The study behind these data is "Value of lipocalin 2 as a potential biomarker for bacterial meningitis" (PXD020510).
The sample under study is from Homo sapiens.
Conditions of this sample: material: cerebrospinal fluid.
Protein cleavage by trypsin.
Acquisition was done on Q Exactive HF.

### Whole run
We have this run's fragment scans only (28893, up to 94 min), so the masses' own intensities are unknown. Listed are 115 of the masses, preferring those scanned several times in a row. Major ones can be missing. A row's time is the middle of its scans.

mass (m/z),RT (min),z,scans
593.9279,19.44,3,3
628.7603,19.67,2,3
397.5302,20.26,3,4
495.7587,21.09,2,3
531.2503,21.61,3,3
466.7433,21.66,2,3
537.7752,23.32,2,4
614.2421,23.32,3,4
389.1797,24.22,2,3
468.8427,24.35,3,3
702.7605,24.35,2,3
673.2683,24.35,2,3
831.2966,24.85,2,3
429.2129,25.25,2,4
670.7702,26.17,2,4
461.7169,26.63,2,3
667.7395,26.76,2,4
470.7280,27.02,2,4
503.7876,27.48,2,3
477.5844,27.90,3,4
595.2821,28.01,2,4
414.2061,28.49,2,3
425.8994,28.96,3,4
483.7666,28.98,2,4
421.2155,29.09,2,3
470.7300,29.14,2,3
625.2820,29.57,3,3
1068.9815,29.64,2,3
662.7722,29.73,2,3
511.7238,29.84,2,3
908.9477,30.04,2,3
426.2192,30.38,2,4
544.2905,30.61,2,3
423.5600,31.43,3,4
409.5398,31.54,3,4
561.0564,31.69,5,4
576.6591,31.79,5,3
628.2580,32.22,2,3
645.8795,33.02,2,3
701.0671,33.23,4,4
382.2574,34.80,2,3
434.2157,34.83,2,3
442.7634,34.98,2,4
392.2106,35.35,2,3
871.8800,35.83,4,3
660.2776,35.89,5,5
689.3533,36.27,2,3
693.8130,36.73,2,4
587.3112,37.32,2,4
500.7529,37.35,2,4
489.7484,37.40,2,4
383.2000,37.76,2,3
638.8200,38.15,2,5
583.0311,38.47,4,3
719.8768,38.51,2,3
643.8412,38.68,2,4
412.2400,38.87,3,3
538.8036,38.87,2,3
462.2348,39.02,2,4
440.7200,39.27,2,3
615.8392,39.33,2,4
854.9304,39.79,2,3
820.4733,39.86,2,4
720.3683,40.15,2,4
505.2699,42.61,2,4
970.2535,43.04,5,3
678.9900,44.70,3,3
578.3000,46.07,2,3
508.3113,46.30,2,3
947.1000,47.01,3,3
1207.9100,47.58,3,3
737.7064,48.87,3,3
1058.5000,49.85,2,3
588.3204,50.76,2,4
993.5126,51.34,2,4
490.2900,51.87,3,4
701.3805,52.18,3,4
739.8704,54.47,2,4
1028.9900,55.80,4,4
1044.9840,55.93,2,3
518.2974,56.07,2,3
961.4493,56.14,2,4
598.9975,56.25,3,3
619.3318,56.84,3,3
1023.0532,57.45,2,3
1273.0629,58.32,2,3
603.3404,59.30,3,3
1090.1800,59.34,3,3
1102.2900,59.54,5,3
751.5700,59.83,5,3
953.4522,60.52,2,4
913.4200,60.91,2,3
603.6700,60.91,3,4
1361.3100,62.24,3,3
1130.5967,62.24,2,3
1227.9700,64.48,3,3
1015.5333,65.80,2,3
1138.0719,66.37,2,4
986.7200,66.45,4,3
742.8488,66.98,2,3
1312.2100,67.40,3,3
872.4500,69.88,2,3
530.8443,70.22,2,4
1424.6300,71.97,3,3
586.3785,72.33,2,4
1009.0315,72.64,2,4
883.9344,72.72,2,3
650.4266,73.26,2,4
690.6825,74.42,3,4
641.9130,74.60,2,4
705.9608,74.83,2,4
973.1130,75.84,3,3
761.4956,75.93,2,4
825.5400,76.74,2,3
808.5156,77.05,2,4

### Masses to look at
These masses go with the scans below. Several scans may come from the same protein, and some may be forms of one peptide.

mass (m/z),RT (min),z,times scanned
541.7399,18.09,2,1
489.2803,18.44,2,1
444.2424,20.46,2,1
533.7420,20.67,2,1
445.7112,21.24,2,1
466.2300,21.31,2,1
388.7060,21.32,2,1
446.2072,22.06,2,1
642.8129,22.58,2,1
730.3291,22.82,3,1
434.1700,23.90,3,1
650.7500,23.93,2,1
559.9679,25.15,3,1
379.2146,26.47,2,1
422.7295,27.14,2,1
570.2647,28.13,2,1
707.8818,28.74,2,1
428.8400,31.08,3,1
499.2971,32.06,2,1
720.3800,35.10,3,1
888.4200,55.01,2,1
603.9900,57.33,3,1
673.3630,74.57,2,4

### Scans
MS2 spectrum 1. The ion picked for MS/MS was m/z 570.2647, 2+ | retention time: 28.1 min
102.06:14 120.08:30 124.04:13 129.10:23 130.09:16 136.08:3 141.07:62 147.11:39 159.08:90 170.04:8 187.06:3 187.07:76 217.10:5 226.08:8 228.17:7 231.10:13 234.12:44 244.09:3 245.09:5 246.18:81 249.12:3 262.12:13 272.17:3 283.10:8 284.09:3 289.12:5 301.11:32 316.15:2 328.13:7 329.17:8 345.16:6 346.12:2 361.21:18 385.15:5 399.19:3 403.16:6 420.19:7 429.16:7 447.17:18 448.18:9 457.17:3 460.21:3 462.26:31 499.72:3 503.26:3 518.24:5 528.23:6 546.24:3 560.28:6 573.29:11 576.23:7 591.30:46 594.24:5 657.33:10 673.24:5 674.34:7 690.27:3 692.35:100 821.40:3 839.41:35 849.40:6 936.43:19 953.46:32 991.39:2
Candidate: GENFTETDVK
Est. probability: 99%
Protein: Major prion protein (PRNP, P04156)
Labelled peaks: 147.11 [y1], 246.18 [y2], 361.21 [y3], 462.26 [y4], 591.30 [y5], 692.35 [y6], 839.41 [y7], 953.46 [y8], 187.07 [b2], 301.11 [b3], 448.18 [b4], 129.10 [y1-H2O], 130.09 [y1-NH3], 228.17 [y2-H2O], 573.29 [y5-H2O], 674.34 [y6-H2O], 821.40 [y7-H2O], 936.43 [y8-NH3], 283.10 [b3-H2O], 284.09 [b3-NH3], 159.08 [a2], 420.19 [a4], 226.08 [int. EN-H2O], 231.10 [int. TE], 234.12 [int. NF-CO], 244.09 [int. EN], 249.12 [int. FT], 262.12 [int. NF], 316.15 [int. TDV], 346.12 [int. ETD], 447.17 [int. TETD], 102.06 [Imm-E], 120.08 [Imm-F]

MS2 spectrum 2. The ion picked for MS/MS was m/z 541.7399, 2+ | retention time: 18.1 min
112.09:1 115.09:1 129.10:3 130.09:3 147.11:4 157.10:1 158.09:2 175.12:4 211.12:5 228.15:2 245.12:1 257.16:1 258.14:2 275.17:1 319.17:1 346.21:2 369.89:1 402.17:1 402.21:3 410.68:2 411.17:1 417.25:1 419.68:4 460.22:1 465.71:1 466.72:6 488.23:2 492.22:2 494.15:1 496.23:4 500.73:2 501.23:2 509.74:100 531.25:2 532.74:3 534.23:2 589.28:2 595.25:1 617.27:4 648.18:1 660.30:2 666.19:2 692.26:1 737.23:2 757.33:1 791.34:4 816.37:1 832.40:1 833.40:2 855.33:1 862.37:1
Candidate: ARMEEM[+15.9949]GSR
Est. probability: 90%
Protein: Apolipoprotein E (APOE, P02649)
Labelled peaks: 175.12 [y1], 319.17 [y3], 595.25 [y5], 855.33 [y7], 228.15 [b2], 488.23 [b4], 617.27 [b5], 158.09 [y1-NH3], 245.12 [y2-NH3], 402.21 [y4-CH4SO], 531.25 [y5-CH4SO], 660.30 [y6-CH4SO], 791.34 [y7-CH4SO], 211.12 [b2-NH3], 757.33 [b7-CH4SO], 589.28 [a5], 509.74 [parent-CH4SO^2], 532.74 [parent-H2O^2], 112.09 [Imm-R-NH3]

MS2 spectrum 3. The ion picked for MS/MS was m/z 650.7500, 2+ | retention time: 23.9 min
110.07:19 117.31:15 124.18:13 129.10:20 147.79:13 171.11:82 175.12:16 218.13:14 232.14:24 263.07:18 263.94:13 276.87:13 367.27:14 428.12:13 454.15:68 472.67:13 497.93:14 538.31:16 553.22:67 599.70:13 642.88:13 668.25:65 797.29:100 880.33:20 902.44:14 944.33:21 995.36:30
Candidate: LGADM[+15.9949]EDVC[+119.0041]GR
Est. probability: 40%
Protein: Apolipoprotein E (APOE, P02649), if the peptide is right
Labelled peaks: 175.12 [y1], 232.14 [y2], 454.15 [y3], 553.22 [y4], 668.25 [y5], 797.29 [y6], 944.33 [y7], 472.67 [y7^2], 171.11 [b2], 880.33 [y7-CH4SO], 995.36 [y8-CH4SO], 263.07 [int. DM[+15.9949]]

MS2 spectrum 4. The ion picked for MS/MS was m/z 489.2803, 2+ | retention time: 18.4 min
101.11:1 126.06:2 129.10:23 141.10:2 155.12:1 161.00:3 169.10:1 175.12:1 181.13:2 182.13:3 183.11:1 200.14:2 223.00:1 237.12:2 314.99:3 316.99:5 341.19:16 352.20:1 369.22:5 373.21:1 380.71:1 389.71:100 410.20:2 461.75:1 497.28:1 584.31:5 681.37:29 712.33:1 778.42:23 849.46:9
Candidate: KAPPSQPPR
Est. probability: 99%
Protein: Contactin-1 (CNTN1, Q12860)
Labelled peaks: 175.12 [y1], 369.22 [y3], 497.28 [y4], 584.31 [y5], 681.37 [y6], 341.19 [y6^2], 778.42 [y7], 389.71 [y7^2], 849.46 [y8], 200.14 [b2], 352.20 [y3-NH3], 380.71 [y7-H2O^2], 182.13 [b2-H2O], 183.11 [b2-NH3], 101.11 [a1], 141.10 [int. AP-CO], 169.10 [int. AP], 410.20 [int. PPSQ]

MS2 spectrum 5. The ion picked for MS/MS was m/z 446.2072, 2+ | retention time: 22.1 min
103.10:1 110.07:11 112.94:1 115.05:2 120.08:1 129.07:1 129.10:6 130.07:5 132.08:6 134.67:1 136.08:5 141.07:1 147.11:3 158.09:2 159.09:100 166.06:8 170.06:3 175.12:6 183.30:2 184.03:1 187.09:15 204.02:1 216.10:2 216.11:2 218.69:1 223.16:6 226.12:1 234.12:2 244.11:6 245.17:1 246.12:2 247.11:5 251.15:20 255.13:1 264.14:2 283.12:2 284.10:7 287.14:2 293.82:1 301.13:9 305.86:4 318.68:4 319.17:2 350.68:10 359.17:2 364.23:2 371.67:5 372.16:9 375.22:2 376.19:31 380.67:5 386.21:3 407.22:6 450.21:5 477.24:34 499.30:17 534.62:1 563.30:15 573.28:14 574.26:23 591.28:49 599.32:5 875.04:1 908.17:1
Candidate: GGWNTGGSR
Est. probability: 99%
Protein: Major prion protein (PRNP, P04156)
Labelled peaks: 175.12 [y1], 319.17 [y3], 376.19 [y4], 477.24 [y5], 591.28 [y6], 115.05 [b2], 301.13 [b3], 158.09 [y1-NH3], 359.17 [y4-NH3], 573.28 [y6-H2O], 574.26 [y6-NH3], 287.14 [y6-H2O^2], 380.67 [y7-NH3^2], 283.12 [b3-H2O], 216.10 [int. NT], 216.11 [int. GW-CO], 244.11 [int. GW], 159.09 [Imm-W]

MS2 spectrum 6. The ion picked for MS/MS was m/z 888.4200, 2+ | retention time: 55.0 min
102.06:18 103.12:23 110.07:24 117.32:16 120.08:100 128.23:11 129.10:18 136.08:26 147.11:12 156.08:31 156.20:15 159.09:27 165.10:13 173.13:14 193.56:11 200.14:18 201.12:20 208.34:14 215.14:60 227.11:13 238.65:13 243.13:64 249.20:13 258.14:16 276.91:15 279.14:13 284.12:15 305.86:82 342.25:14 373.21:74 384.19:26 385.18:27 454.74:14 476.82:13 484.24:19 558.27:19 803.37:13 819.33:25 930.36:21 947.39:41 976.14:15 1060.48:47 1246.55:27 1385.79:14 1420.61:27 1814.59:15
Candidate: ELLSSWLQSDDEPEK
Est. probability: 99%
Protein: Inter-alpha-trypsin inhibitor heavy chain H5 (ITIH5, Q86UX2)
Labelled peaks: 147.11 [y1], 373.21 [y3], 819.33 [y7], 947.39 [y8], 1060.48 [y9], 1246.55 [y10], 1420.61 [y12], 243.13 [b2], 129.10 [y1-H2O], 258.14 [y2-H2O], 484.24 [y4-H2O], 930.36 [y8-NH3], 102.06 [a1], 215.14 [a2], 173.13 [int. LS-CO], 201.12 [int. LS], 159.09 [Imm-W]

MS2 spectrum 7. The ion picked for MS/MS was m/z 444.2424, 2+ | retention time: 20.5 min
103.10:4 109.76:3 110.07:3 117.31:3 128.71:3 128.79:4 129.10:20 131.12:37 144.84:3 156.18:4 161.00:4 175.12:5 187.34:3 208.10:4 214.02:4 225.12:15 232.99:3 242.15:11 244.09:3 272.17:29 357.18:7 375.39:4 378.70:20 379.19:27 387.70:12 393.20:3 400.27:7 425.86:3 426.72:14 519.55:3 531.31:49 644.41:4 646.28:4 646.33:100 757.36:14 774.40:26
Candidate: LQDMKPR
Est. probability: 99%
Protein: V-set and transmembrane domain-containing protein 2A (VSTM2A, Q8TAG5)
Labelled peaks: 175.12 [y1], 272.17 [y2], 400.27 [y3], 531.31 [y4], 646.33 [y5], 774.40 [y6], 387.70 [y6^2], 242.15 [b2], 357.18 [b3], 757.36 [y6-NH3], 378.70 [y6-H2O^2], 379.19 [y6-NH3^2], 225.12 [b2-NH3], 244.09 [int. QD]

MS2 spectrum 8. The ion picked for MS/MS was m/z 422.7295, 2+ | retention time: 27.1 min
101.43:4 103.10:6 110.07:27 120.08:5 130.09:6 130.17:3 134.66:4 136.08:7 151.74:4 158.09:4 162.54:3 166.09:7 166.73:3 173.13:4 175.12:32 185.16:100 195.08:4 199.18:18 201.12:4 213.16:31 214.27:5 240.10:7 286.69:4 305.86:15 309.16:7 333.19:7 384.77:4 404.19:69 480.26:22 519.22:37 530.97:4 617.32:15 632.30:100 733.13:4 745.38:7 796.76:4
Candidate: VILDGGDR
Est. probability: 99%
Protein: Inter-alpha-trypsin inhibitor heavy chain H5 (ITIH5, Q86UX2)
Labelled peaks: 175.12 [y1], 404.19 [y4], 519.22 [y5], 632.30 [y6], 745.38 [y7], 213.16 [b2], 158.09 [y1-NH3], 185.16 [a2]

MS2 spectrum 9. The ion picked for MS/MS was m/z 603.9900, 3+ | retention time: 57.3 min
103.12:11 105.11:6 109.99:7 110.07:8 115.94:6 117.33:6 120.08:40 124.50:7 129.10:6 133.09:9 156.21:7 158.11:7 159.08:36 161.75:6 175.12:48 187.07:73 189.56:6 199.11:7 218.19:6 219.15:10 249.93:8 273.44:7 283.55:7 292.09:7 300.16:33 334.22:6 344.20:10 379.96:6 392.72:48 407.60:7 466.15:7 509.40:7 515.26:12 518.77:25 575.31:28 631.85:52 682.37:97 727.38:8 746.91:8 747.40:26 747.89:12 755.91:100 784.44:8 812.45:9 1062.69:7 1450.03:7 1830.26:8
Candidate: DALFTILHDLRPQDR
Est. probability: 99%
Protein: Inter-alpha-trypsin inhibitor heavy chain H5 (ITIH5, Q86UX2)
Labelled peaks: 175.12 [y1], 515.26 [y4], 784.44 [y6], 392.72 [y6^2], 518.77 [y8^2], 575.31 [y9^2], 631.85 [y10^2], 682.37 [y11^2], 755.91 [y12^2], 812.45 [y13^2], 187.07 [b2], 300.16 [b3], 746.91 [y12-H2O^2], 747.40 [y12-NH3^2], 159.08 [a2], 110.07 [Imm-H], 120.08 [Imm-F]

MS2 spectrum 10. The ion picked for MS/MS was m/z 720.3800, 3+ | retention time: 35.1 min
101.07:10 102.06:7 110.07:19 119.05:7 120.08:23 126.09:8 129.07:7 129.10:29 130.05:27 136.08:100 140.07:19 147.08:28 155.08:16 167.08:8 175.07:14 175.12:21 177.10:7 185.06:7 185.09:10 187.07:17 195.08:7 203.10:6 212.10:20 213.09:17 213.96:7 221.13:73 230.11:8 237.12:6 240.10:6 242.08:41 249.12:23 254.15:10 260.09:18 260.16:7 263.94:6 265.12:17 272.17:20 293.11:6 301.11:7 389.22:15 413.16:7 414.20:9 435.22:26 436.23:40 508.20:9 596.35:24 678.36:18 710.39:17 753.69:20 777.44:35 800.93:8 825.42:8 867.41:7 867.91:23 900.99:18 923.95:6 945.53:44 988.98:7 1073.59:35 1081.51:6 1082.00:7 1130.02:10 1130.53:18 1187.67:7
Candidate: DSGVTVN[+0.9840]GELIGAPAPPNGHKK
Est. probability: 85%
Protein: Inter-alpha-trypsin inhibitor heavy chain H5 (ITIH5, Q86UX2)
Labelled peaks: 777.44 [y7], 389.22 [y7^2], 945.53 [y9], 1073.59 [y11], 800.93 [y16^2], 900.99 [y18^2], 260.09 [b3], 129.10 [y1-H2O], 185.06 [b2-H2O], 242.08 [b3-H2O], 175.07 [a2], 102.06 [Imm-E], 110.07 [Imm-H]

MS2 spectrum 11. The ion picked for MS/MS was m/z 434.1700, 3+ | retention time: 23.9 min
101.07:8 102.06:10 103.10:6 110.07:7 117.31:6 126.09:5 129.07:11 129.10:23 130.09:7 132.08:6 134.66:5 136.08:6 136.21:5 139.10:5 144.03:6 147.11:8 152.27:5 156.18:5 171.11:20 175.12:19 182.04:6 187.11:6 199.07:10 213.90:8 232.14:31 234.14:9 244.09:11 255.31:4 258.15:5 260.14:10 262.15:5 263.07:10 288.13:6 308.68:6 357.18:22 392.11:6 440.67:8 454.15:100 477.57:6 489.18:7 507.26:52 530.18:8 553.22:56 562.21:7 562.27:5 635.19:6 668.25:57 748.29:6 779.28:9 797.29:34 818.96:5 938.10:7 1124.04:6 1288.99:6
Candidate: LGADM[+15.9949]EDVC[+119.0041]GR
Est. probability: 40%
Protein: Apolipoprotein E (APOE, P02649), if the peptide is right
Labelled peaks: 175.12 [y1], 232.14 [y2], 454.15 [y3], 553.22 [y4], 668.25 [y5], 797.29 [y6], 530.18 [y8^2], 171.11 [b2], 357.18 [b4], 748.29 [b7], 779.28 [y6-H2O], 101.07 [int. GA-CO], 129.07 [int. GA], 244.09 [int. GAD], 263.07 [int. DM[+15.9949]], 392.11 [int. DM[+15.9949]E], 102.06 [Imm-E]

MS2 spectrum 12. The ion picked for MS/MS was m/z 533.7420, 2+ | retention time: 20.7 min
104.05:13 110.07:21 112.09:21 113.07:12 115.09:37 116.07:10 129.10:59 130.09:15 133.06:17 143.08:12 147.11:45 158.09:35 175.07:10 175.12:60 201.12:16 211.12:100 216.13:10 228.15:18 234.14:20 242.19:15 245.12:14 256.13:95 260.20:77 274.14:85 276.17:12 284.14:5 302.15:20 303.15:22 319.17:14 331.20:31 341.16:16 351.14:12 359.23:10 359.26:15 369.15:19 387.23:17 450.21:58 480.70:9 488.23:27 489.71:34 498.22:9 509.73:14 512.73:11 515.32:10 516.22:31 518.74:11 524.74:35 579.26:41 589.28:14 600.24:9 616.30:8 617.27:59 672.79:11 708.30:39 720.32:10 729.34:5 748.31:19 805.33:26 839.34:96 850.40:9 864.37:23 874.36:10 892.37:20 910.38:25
Against scan 2, the neutral mass is about 16.00 Da lighter. Shared peaks include scan 2's b2, b4, b5, y1 and y3. Shifted by that mass: scan 2's y5 to 579.26, y7 to 839.34.
Candidate: ARMEEMGSR
Est. probability: 99%
Protein: Apolipoprotein E (APOE, P02649)
Labelled peaks: 175.12 [y1], 319.17 [y3], 450.21 [y4], 579.26 [y5], 708.30 [y6], 839.34 [y7], 498.22 [y8^2], 228.15 [b2], 488.23 [b4], 617.27 [b5], 748.31 [b6], 805.33 [b7], 892.37 [b8], 158.09 [y1-NH3], 245.12 [y2-NH3], 302.15 [y3-NH3], 489.71 [y8-NH3^2], 211.12 [b2-NH3], 600.24 [b5-NH3], 874.36 [b8-H2O], 589.28 [a5], 720.32 [a6], 864.37 [a8], 524.74 [parent-H2O^2], 104.05 [Imm-M], 112.09 [Imm-R-NH3]

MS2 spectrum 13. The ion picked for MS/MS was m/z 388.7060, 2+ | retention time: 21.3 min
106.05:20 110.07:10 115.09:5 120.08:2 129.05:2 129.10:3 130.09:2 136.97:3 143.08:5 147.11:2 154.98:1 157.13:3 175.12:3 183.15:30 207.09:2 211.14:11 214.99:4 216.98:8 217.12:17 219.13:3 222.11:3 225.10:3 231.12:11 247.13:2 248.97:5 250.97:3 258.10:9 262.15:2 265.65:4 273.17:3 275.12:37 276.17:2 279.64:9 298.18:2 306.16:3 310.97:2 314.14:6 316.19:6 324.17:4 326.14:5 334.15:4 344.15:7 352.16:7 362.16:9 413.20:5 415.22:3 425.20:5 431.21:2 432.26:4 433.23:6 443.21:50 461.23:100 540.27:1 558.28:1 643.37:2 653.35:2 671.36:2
Candidate: HHSVPIS
Est. probability: 95%
Protein: Neurexin-3-beta (NRXN3, Q9HDB5)
Labelled peaks: 106.05 [y1], 219.13 [y2], 316.19 [y3], 275.12 [b2], 362.16 [b3], 461.23 [b4], 231.12 [b4^2], 558.28 [b5], 279.64 [b5^2], 671.36 [b6], 298.18 [y3-H2O], 344.15 [b3-H2O], 443.21 [b4-H2O], 222.11 [b4-H2O^2], 540.27 [b5-H2O], 653.35 [b6-H2O], 247.13 [a2], 433.23 [a4], 643.37 [a6], 183.15 [int. PI-CO], 207.09 [int. HS-H2O], 211.14 [int. PI], 225.10 [int. HS], 306.16 [int. HSV-H2O], 324.17 [int. HSV], 110.07 [Imm-H]

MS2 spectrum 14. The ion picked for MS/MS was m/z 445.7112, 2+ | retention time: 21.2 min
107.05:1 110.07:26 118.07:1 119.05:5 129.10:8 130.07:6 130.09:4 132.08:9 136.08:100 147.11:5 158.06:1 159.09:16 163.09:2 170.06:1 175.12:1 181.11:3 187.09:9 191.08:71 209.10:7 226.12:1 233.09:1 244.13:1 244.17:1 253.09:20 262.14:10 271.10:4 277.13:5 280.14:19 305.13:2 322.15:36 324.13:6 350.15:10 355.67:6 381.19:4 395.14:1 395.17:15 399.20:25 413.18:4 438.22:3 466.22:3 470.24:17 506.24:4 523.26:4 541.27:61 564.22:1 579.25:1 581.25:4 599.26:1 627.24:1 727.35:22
Candidate: YWAAHDK
Est. probability: 99%
Protein: Contactin-1 (CNTN1, Q12860)
Labelled peaks: 147.11 [y1], 262.14 [y2], 399.20 [y3], 470.24 [y4], 541.27 [y5], 727.35 [y6], 350.15 [b2], 129.10 [y1-H2O], 130.09 [y1-NH3], 244.13 [y2-H2O], 381.19 [y3-H2O], 523.26 [y5-H2O], 355.67 [y6-NH3^2], 322.15 [a2], 181.11 [int. AH-CO], 209.10 [int. AH], 253.09 [int. HD], 280.14 [int. AAH], 324.13 [int. AHD], 395.17 [int. AAHD], 466.22 [int. WAAH], 110.07 [Imm-H], 136.08 [Imm-Y], 159.09 [Imm-W]

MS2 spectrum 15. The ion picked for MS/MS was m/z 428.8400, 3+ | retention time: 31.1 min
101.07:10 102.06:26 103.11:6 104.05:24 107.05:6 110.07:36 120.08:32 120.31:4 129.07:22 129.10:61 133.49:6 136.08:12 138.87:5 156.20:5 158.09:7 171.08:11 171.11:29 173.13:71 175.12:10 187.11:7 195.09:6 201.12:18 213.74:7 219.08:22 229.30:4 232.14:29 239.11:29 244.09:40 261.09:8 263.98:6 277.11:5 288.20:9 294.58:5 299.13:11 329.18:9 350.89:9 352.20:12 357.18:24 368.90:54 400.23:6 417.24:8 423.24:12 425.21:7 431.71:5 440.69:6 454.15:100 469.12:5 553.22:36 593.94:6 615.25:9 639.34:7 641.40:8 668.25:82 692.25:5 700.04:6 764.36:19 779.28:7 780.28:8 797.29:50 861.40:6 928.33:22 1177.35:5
Candidate: LGADMEDVC[+119.0041]GR
Est. probability: 40%
Protein: Apolipoprotein E (APOE, P02649), if the peptide is right
Labelled peaks: 175.12 [y1], 232.14 [y2], 454.15 [y3], 553.22 [y4], 277.11 [y4^2], 668.25 [y5], 797.29 [y6], 928.33 [y7], 171.11 [b2], 357.18 [b4], 158.09 [y1-NH3], 779.28 [y6-H2O], 329.18 [a4], 244.09 [int. GAD], 102.06 [Imm-E], 104.05 [Imm-M]

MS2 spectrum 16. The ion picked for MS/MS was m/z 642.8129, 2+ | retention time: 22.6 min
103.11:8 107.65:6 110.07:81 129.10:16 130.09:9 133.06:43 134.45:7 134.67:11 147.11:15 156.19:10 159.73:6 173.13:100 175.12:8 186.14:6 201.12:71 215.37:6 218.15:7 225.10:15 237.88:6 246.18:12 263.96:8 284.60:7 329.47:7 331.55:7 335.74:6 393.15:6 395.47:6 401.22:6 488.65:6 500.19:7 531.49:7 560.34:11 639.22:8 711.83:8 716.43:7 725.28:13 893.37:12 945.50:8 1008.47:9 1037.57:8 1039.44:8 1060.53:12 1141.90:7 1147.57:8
Candidate: HSDGGDGVVSQVK
Est. probability: 99%
Protein: Contactin-1 (CNTN1, Q12860)
Labelled peaks: 147.11 [y1], 246.18 [y2], 560.34 [y5], 716.43 [y7], 945.50 [y10], 1060.53 [y11], 1147.57 [y12], 225.10 [b2], 725.28 [b8], 1039.44 [b11], 129.10 [y1-H2O], 130.09 [y1-NH3], 893.37 [b10-H2O], 110.07 [Imm-H]

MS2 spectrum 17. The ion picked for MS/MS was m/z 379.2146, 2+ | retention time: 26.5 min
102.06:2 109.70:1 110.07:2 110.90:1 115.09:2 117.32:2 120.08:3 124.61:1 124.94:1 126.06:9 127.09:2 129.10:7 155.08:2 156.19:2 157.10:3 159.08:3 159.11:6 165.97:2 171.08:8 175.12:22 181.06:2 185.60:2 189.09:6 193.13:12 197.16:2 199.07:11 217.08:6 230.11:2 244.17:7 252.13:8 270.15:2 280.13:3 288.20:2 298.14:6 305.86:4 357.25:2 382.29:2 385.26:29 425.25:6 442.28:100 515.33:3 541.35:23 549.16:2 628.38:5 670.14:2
Candidate: ESVGPLR
Est. probability: 99%
Protein: Amyloid beta precursor like protein 2 (APLP2, Q06481)
Labelled peaks: 175.12 [y1], 288.20 [y2], 385.26 [y3], 442.28 [y4], 541.35 [y5], 628.38 [y6], 217.08 [b2], 425.25 [y4-NH3], 199.07 [b2-H2O], 298.14 [b3-H2O], 102.06 [a1], 189.09 [a2], 127.09 [int. GP-CO], 129.10 [int. VG-CO], 155.08 [int. GP], 157.10 [int. VG]

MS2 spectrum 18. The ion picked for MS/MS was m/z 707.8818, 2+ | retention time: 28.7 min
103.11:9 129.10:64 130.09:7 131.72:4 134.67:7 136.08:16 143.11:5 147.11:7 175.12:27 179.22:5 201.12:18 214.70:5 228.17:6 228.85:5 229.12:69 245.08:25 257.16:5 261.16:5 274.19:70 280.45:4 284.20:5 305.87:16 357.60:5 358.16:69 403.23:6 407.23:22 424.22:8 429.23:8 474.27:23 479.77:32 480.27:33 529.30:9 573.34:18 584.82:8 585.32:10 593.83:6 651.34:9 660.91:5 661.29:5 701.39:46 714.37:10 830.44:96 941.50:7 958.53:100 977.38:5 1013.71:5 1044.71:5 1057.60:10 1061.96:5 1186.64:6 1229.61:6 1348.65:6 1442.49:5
Candidate: LDEVKEQVAEVR
Est. probability: 99%
Protein: Apolipoprotein E (APOE, P02649)
Labelled peaks: 175.12 [y1], 274.19 [y2], 403.23 [y3], 474.27 [y4], 573.34 [y5], 701.39 [y6], 830.44 [y7], 958.53 [y8], 479.77 [y8^2], 1057.60 [y9], 529.30 [y9^2], 1186.64 [y10], 593.83 [y10^2], 651.34 [y11^2], 229.12 [b2], 358.16 [b3], 585.32 [b5], 714.37 [b6], 941.50 [b8], 257.16 [y2-NH3], 584.82 [y10-H2O^2], 201.12 [a2], 228.17 [int. VK], 245.08 [int. DE], 480.27 [y8^2 M+1]

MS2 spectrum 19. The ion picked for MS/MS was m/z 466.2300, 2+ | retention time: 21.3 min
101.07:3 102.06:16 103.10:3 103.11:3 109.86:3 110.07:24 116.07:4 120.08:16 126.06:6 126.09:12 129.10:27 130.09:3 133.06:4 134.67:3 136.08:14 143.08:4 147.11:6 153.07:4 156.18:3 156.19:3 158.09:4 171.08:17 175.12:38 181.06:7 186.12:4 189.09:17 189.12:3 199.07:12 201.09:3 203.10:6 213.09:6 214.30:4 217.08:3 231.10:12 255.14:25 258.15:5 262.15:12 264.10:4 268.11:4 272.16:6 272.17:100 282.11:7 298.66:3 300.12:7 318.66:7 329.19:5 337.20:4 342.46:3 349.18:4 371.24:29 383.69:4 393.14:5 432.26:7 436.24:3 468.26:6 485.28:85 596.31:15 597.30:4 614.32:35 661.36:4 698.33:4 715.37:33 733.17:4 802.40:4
Candidate: ESTENVPR
Est. probability: 99%
Protein: Pro-neuropeptide Y (NPY, P01303)
Labelled peaks: 175.12 [y1], 272.17 [y2], 371.24 [y3], 485.28 [y4], 614.32 [y5], 715.37 [y6], 802.40 [y7], 217.08 [b2], 158.09 [y1-NH3], 255.14 [y2-NH3], 468.26 [y4-NH3], 596.31 [y5-H2O], 597.30 [y5-NH3], 298.66 [y5-H2O^2], 349.18 [y6-H2O^2], 199.07 [b2-H2O], 300.12 [b3-H2O], 102.06 [a1], 189.09 [a2], 203.10 [int. TE-CO], 213.09 [int. TE-H2O], 231.10 [int. TE]

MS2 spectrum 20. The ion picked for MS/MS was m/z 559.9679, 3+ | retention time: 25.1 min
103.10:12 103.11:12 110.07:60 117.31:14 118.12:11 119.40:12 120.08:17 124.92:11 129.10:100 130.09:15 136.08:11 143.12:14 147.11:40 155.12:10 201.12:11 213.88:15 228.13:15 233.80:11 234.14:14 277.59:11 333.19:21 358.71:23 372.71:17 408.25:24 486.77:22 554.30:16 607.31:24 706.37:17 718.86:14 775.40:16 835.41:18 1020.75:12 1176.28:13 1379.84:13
Candidate: KLDHLHVEVTASNSK
Est. probability: 99%
Protein: Inter-alpha-trypsin inhibitor heavy chain H5 (ITIH5, Q86UX2)
Labelled peaks: 147.11 [y1], 234.14 [y2], 607.31 [y6], 706.37 [y7], 835.41 [y8], 718.86 [y13^2], 775.40 [y14^2], 372.71 [b6^2], 486.77 [b8^2], 129.10 [y1-H2O], 130.09 [y1-NH3], 554.30 [parent-NH3^3], 201.12 [int. VT], 110.07 [Imm-H]

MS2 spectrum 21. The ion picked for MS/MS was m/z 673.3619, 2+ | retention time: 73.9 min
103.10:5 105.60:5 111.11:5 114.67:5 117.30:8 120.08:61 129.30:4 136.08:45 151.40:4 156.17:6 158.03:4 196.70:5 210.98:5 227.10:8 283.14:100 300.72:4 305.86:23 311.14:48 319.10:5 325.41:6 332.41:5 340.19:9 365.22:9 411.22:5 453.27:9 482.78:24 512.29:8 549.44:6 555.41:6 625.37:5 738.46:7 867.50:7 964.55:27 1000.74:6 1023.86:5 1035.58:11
Candidate: FYAPELLFFAK
Est. probability: 99%
Protein: Albumin (ALB, P02768)
Labelled peaks: 365.22 [y3], 512.29 [y4], 625.37 [y5], 738.46 [y6], 867.50 [y7], 964.55 [y8], 482.78 [y8^2], 1035.58 [y9], 311.14 [b2], 283.14 [a2], 227.10 [int. PE], 340.19 [int. PEL], 411.22 [int. APEL], 453.27 [int. PELL], 120.08 [Imm-F], 136.08 [Imm-Y]

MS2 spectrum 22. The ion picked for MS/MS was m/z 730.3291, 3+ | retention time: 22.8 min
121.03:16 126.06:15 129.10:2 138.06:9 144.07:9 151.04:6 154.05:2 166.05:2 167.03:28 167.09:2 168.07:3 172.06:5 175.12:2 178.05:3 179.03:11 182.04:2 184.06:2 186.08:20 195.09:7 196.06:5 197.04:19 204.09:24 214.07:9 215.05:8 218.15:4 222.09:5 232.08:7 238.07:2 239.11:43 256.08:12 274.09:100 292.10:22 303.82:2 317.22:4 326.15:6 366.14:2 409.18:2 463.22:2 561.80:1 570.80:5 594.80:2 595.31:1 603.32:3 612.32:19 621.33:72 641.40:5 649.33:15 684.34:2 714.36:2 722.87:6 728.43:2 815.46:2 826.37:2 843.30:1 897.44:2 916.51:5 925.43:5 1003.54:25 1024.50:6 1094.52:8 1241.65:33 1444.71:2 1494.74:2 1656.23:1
Candidate: THSTSSPQVVAK, carrying O-linked sugar of composition HexNAc1Hex1NeuAc2 (+947.323 Da) at an undetermined site
Est. probability: 90%
Protein: V-set and transmembrane domain-containing protein 2A (VSTM2A, Q8TAG5)
Labelled peaks: 218.15 [y2], 317.22 [y3], 641.40 [y6], 728.43 [y7], 815.46 [y8], 916.51 [y9], 1003.54 [y10], 570.80 [y11^2], 239.11 [b2], 326.15 [b3], 826.37 [b8], 925.43 [b9], 463.22 [b9^2], 1024.50 [b10], 129.10 [y1-H2O], 561.80 [y11-H2O^2], 409.18 [b4-H2O], 897.44 [a9], 138.06 [oxonium HexNAc fragment], 144.07 [oxonium HexNAc fragment], 168.07 [oxonium HexNAc-2H2O], 186.08 [oxonium HexNAc-H2O], 204.09 [oxonium HexNAc], 274.09 [oxonium NeuAc-H2O], 292.10 [oxonium NeuAc], 366.14 [oxonium HexHexNAc], 621.33 [Y0^2], 722.87 [Y1^2], 1241.65 [Y0]

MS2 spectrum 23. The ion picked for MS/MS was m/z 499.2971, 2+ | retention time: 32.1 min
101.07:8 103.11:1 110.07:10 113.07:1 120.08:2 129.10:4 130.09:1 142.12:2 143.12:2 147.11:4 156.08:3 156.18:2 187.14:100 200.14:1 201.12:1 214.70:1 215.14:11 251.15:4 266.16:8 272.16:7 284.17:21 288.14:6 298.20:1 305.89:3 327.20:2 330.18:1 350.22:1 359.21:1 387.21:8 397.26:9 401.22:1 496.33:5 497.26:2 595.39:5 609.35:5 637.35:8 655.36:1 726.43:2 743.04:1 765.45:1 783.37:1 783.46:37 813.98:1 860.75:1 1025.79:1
Candidate: TIGMVVIHK
Est. probability: 99%
Protein: N(4)-(beta-N-acetylglucosaminyl)-L-asparaginase (AGA, P20933)
Labelled peaks: 147.11 [y1], 284.17 [y2], 397.26 [y3], 496.33 [y4], 595.39 [y5], 298.20 [y5^2], 726.43 [y6], 783.46 [y7], 215.14 [b2], 272.16 [b3], 129.10 [y1-H2O], 130.09 [y1-NH3], 266.16 [y2-H2O], 187.14 [a2], 251.15 [int. IH], 288.14 [int. GMV], 330.18 [int. MVV], 350.22 [int. VIH], 387.21 [int. GMVV], 401.22 [int. IGMV], 110.07 [Imm-H]

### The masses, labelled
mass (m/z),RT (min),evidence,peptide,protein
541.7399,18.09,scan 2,ARMEEM[+15.9949]GSR,APOE
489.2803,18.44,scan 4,KAPPSQPPR,CNTN1
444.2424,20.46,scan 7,LQDMKPR,VSTM2A
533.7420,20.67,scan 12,ARMEEMGSR,APOE
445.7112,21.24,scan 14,YWAAHDK,CNTN1
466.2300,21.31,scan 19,ESTENVPR,NPY
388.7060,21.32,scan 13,HHSVPIS,NRXN3
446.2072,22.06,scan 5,GGWNTGGSR,PRNP
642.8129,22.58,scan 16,HSDGGDGVVSQVK,CNTN1
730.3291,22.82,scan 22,THSTSSPQVVAK with O-linked sugar of composition HexNAc1Hex1NeuAc2 (+947.323 Da); the site is not settled,VSTM2A
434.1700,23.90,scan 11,LGADM[+15.9949]EDVC[+119.0041]GR (only a guess),"APOE, if the peptide is right"
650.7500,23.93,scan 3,LGADM[+15.9949]EDVC[+119.0041]GR (only a guess),"APOE, if the peptide is right"
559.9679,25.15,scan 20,KLDHLHVEVTASNSK,ITIH5
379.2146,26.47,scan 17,ESVGPLR,APLP2
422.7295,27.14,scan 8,VILDGGDR,ITIH5
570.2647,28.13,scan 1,GENFTETDVK,PRNP
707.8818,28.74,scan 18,LDEVKEQVAEVR,APOE
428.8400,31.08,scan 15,LGADMEDVC[+119.0041]GR (only a guess),"APOE, if the peptide is right"
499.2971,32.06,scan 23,TIGMVVIHK,AGA
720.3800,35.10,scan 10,DSGVTVN[+0.9840]GELIGAPAPPNGHKK,ITIH5
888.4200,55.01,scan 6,ELLSSWLQSDDEPEK,ITIH5
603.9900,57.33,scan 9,DALFTILHDLRPQDR,ITIH5
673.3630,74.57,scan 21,FYAPELLFFAK,ALB

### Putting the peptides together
- Scans 1 and 5: 2 peptides of Major prion protein (PRNP, P04156). These scans cover residues 29-37 and 195-204 of its 253 residues.
- Scans 2, 12 and 18: 2 peptides of Apolipoprotein E (APOE, P02649). These scans cover residues 234-242 and 247-258 of its 317 residues. Scans 3, 11 and 15 may belong here too.
- Scans 4, 14 and 16: 3 peptides of Contactin-1 (CNTN1, Q12860). These scans cover residues 844-850, 902-910 and 979-991 of its 1018 residues.
- Scans 6, 8, 9, 10 and 20: 5 peptides of Inter-alpha-trypsin inhibitor heavy chain H5 (ITIH5, Q86UX2). These scans cover residues 316-330, 522-536, 584-598, 715-736 and 763-770 of its 942 residues.
- Scans 7 and 22: 2 peptides of V-set and transmembrane domain-containing protein 2A (VSTM2A, Q8TAG5). These scans cover residues 167-173 and 192-203 of its 236 residues.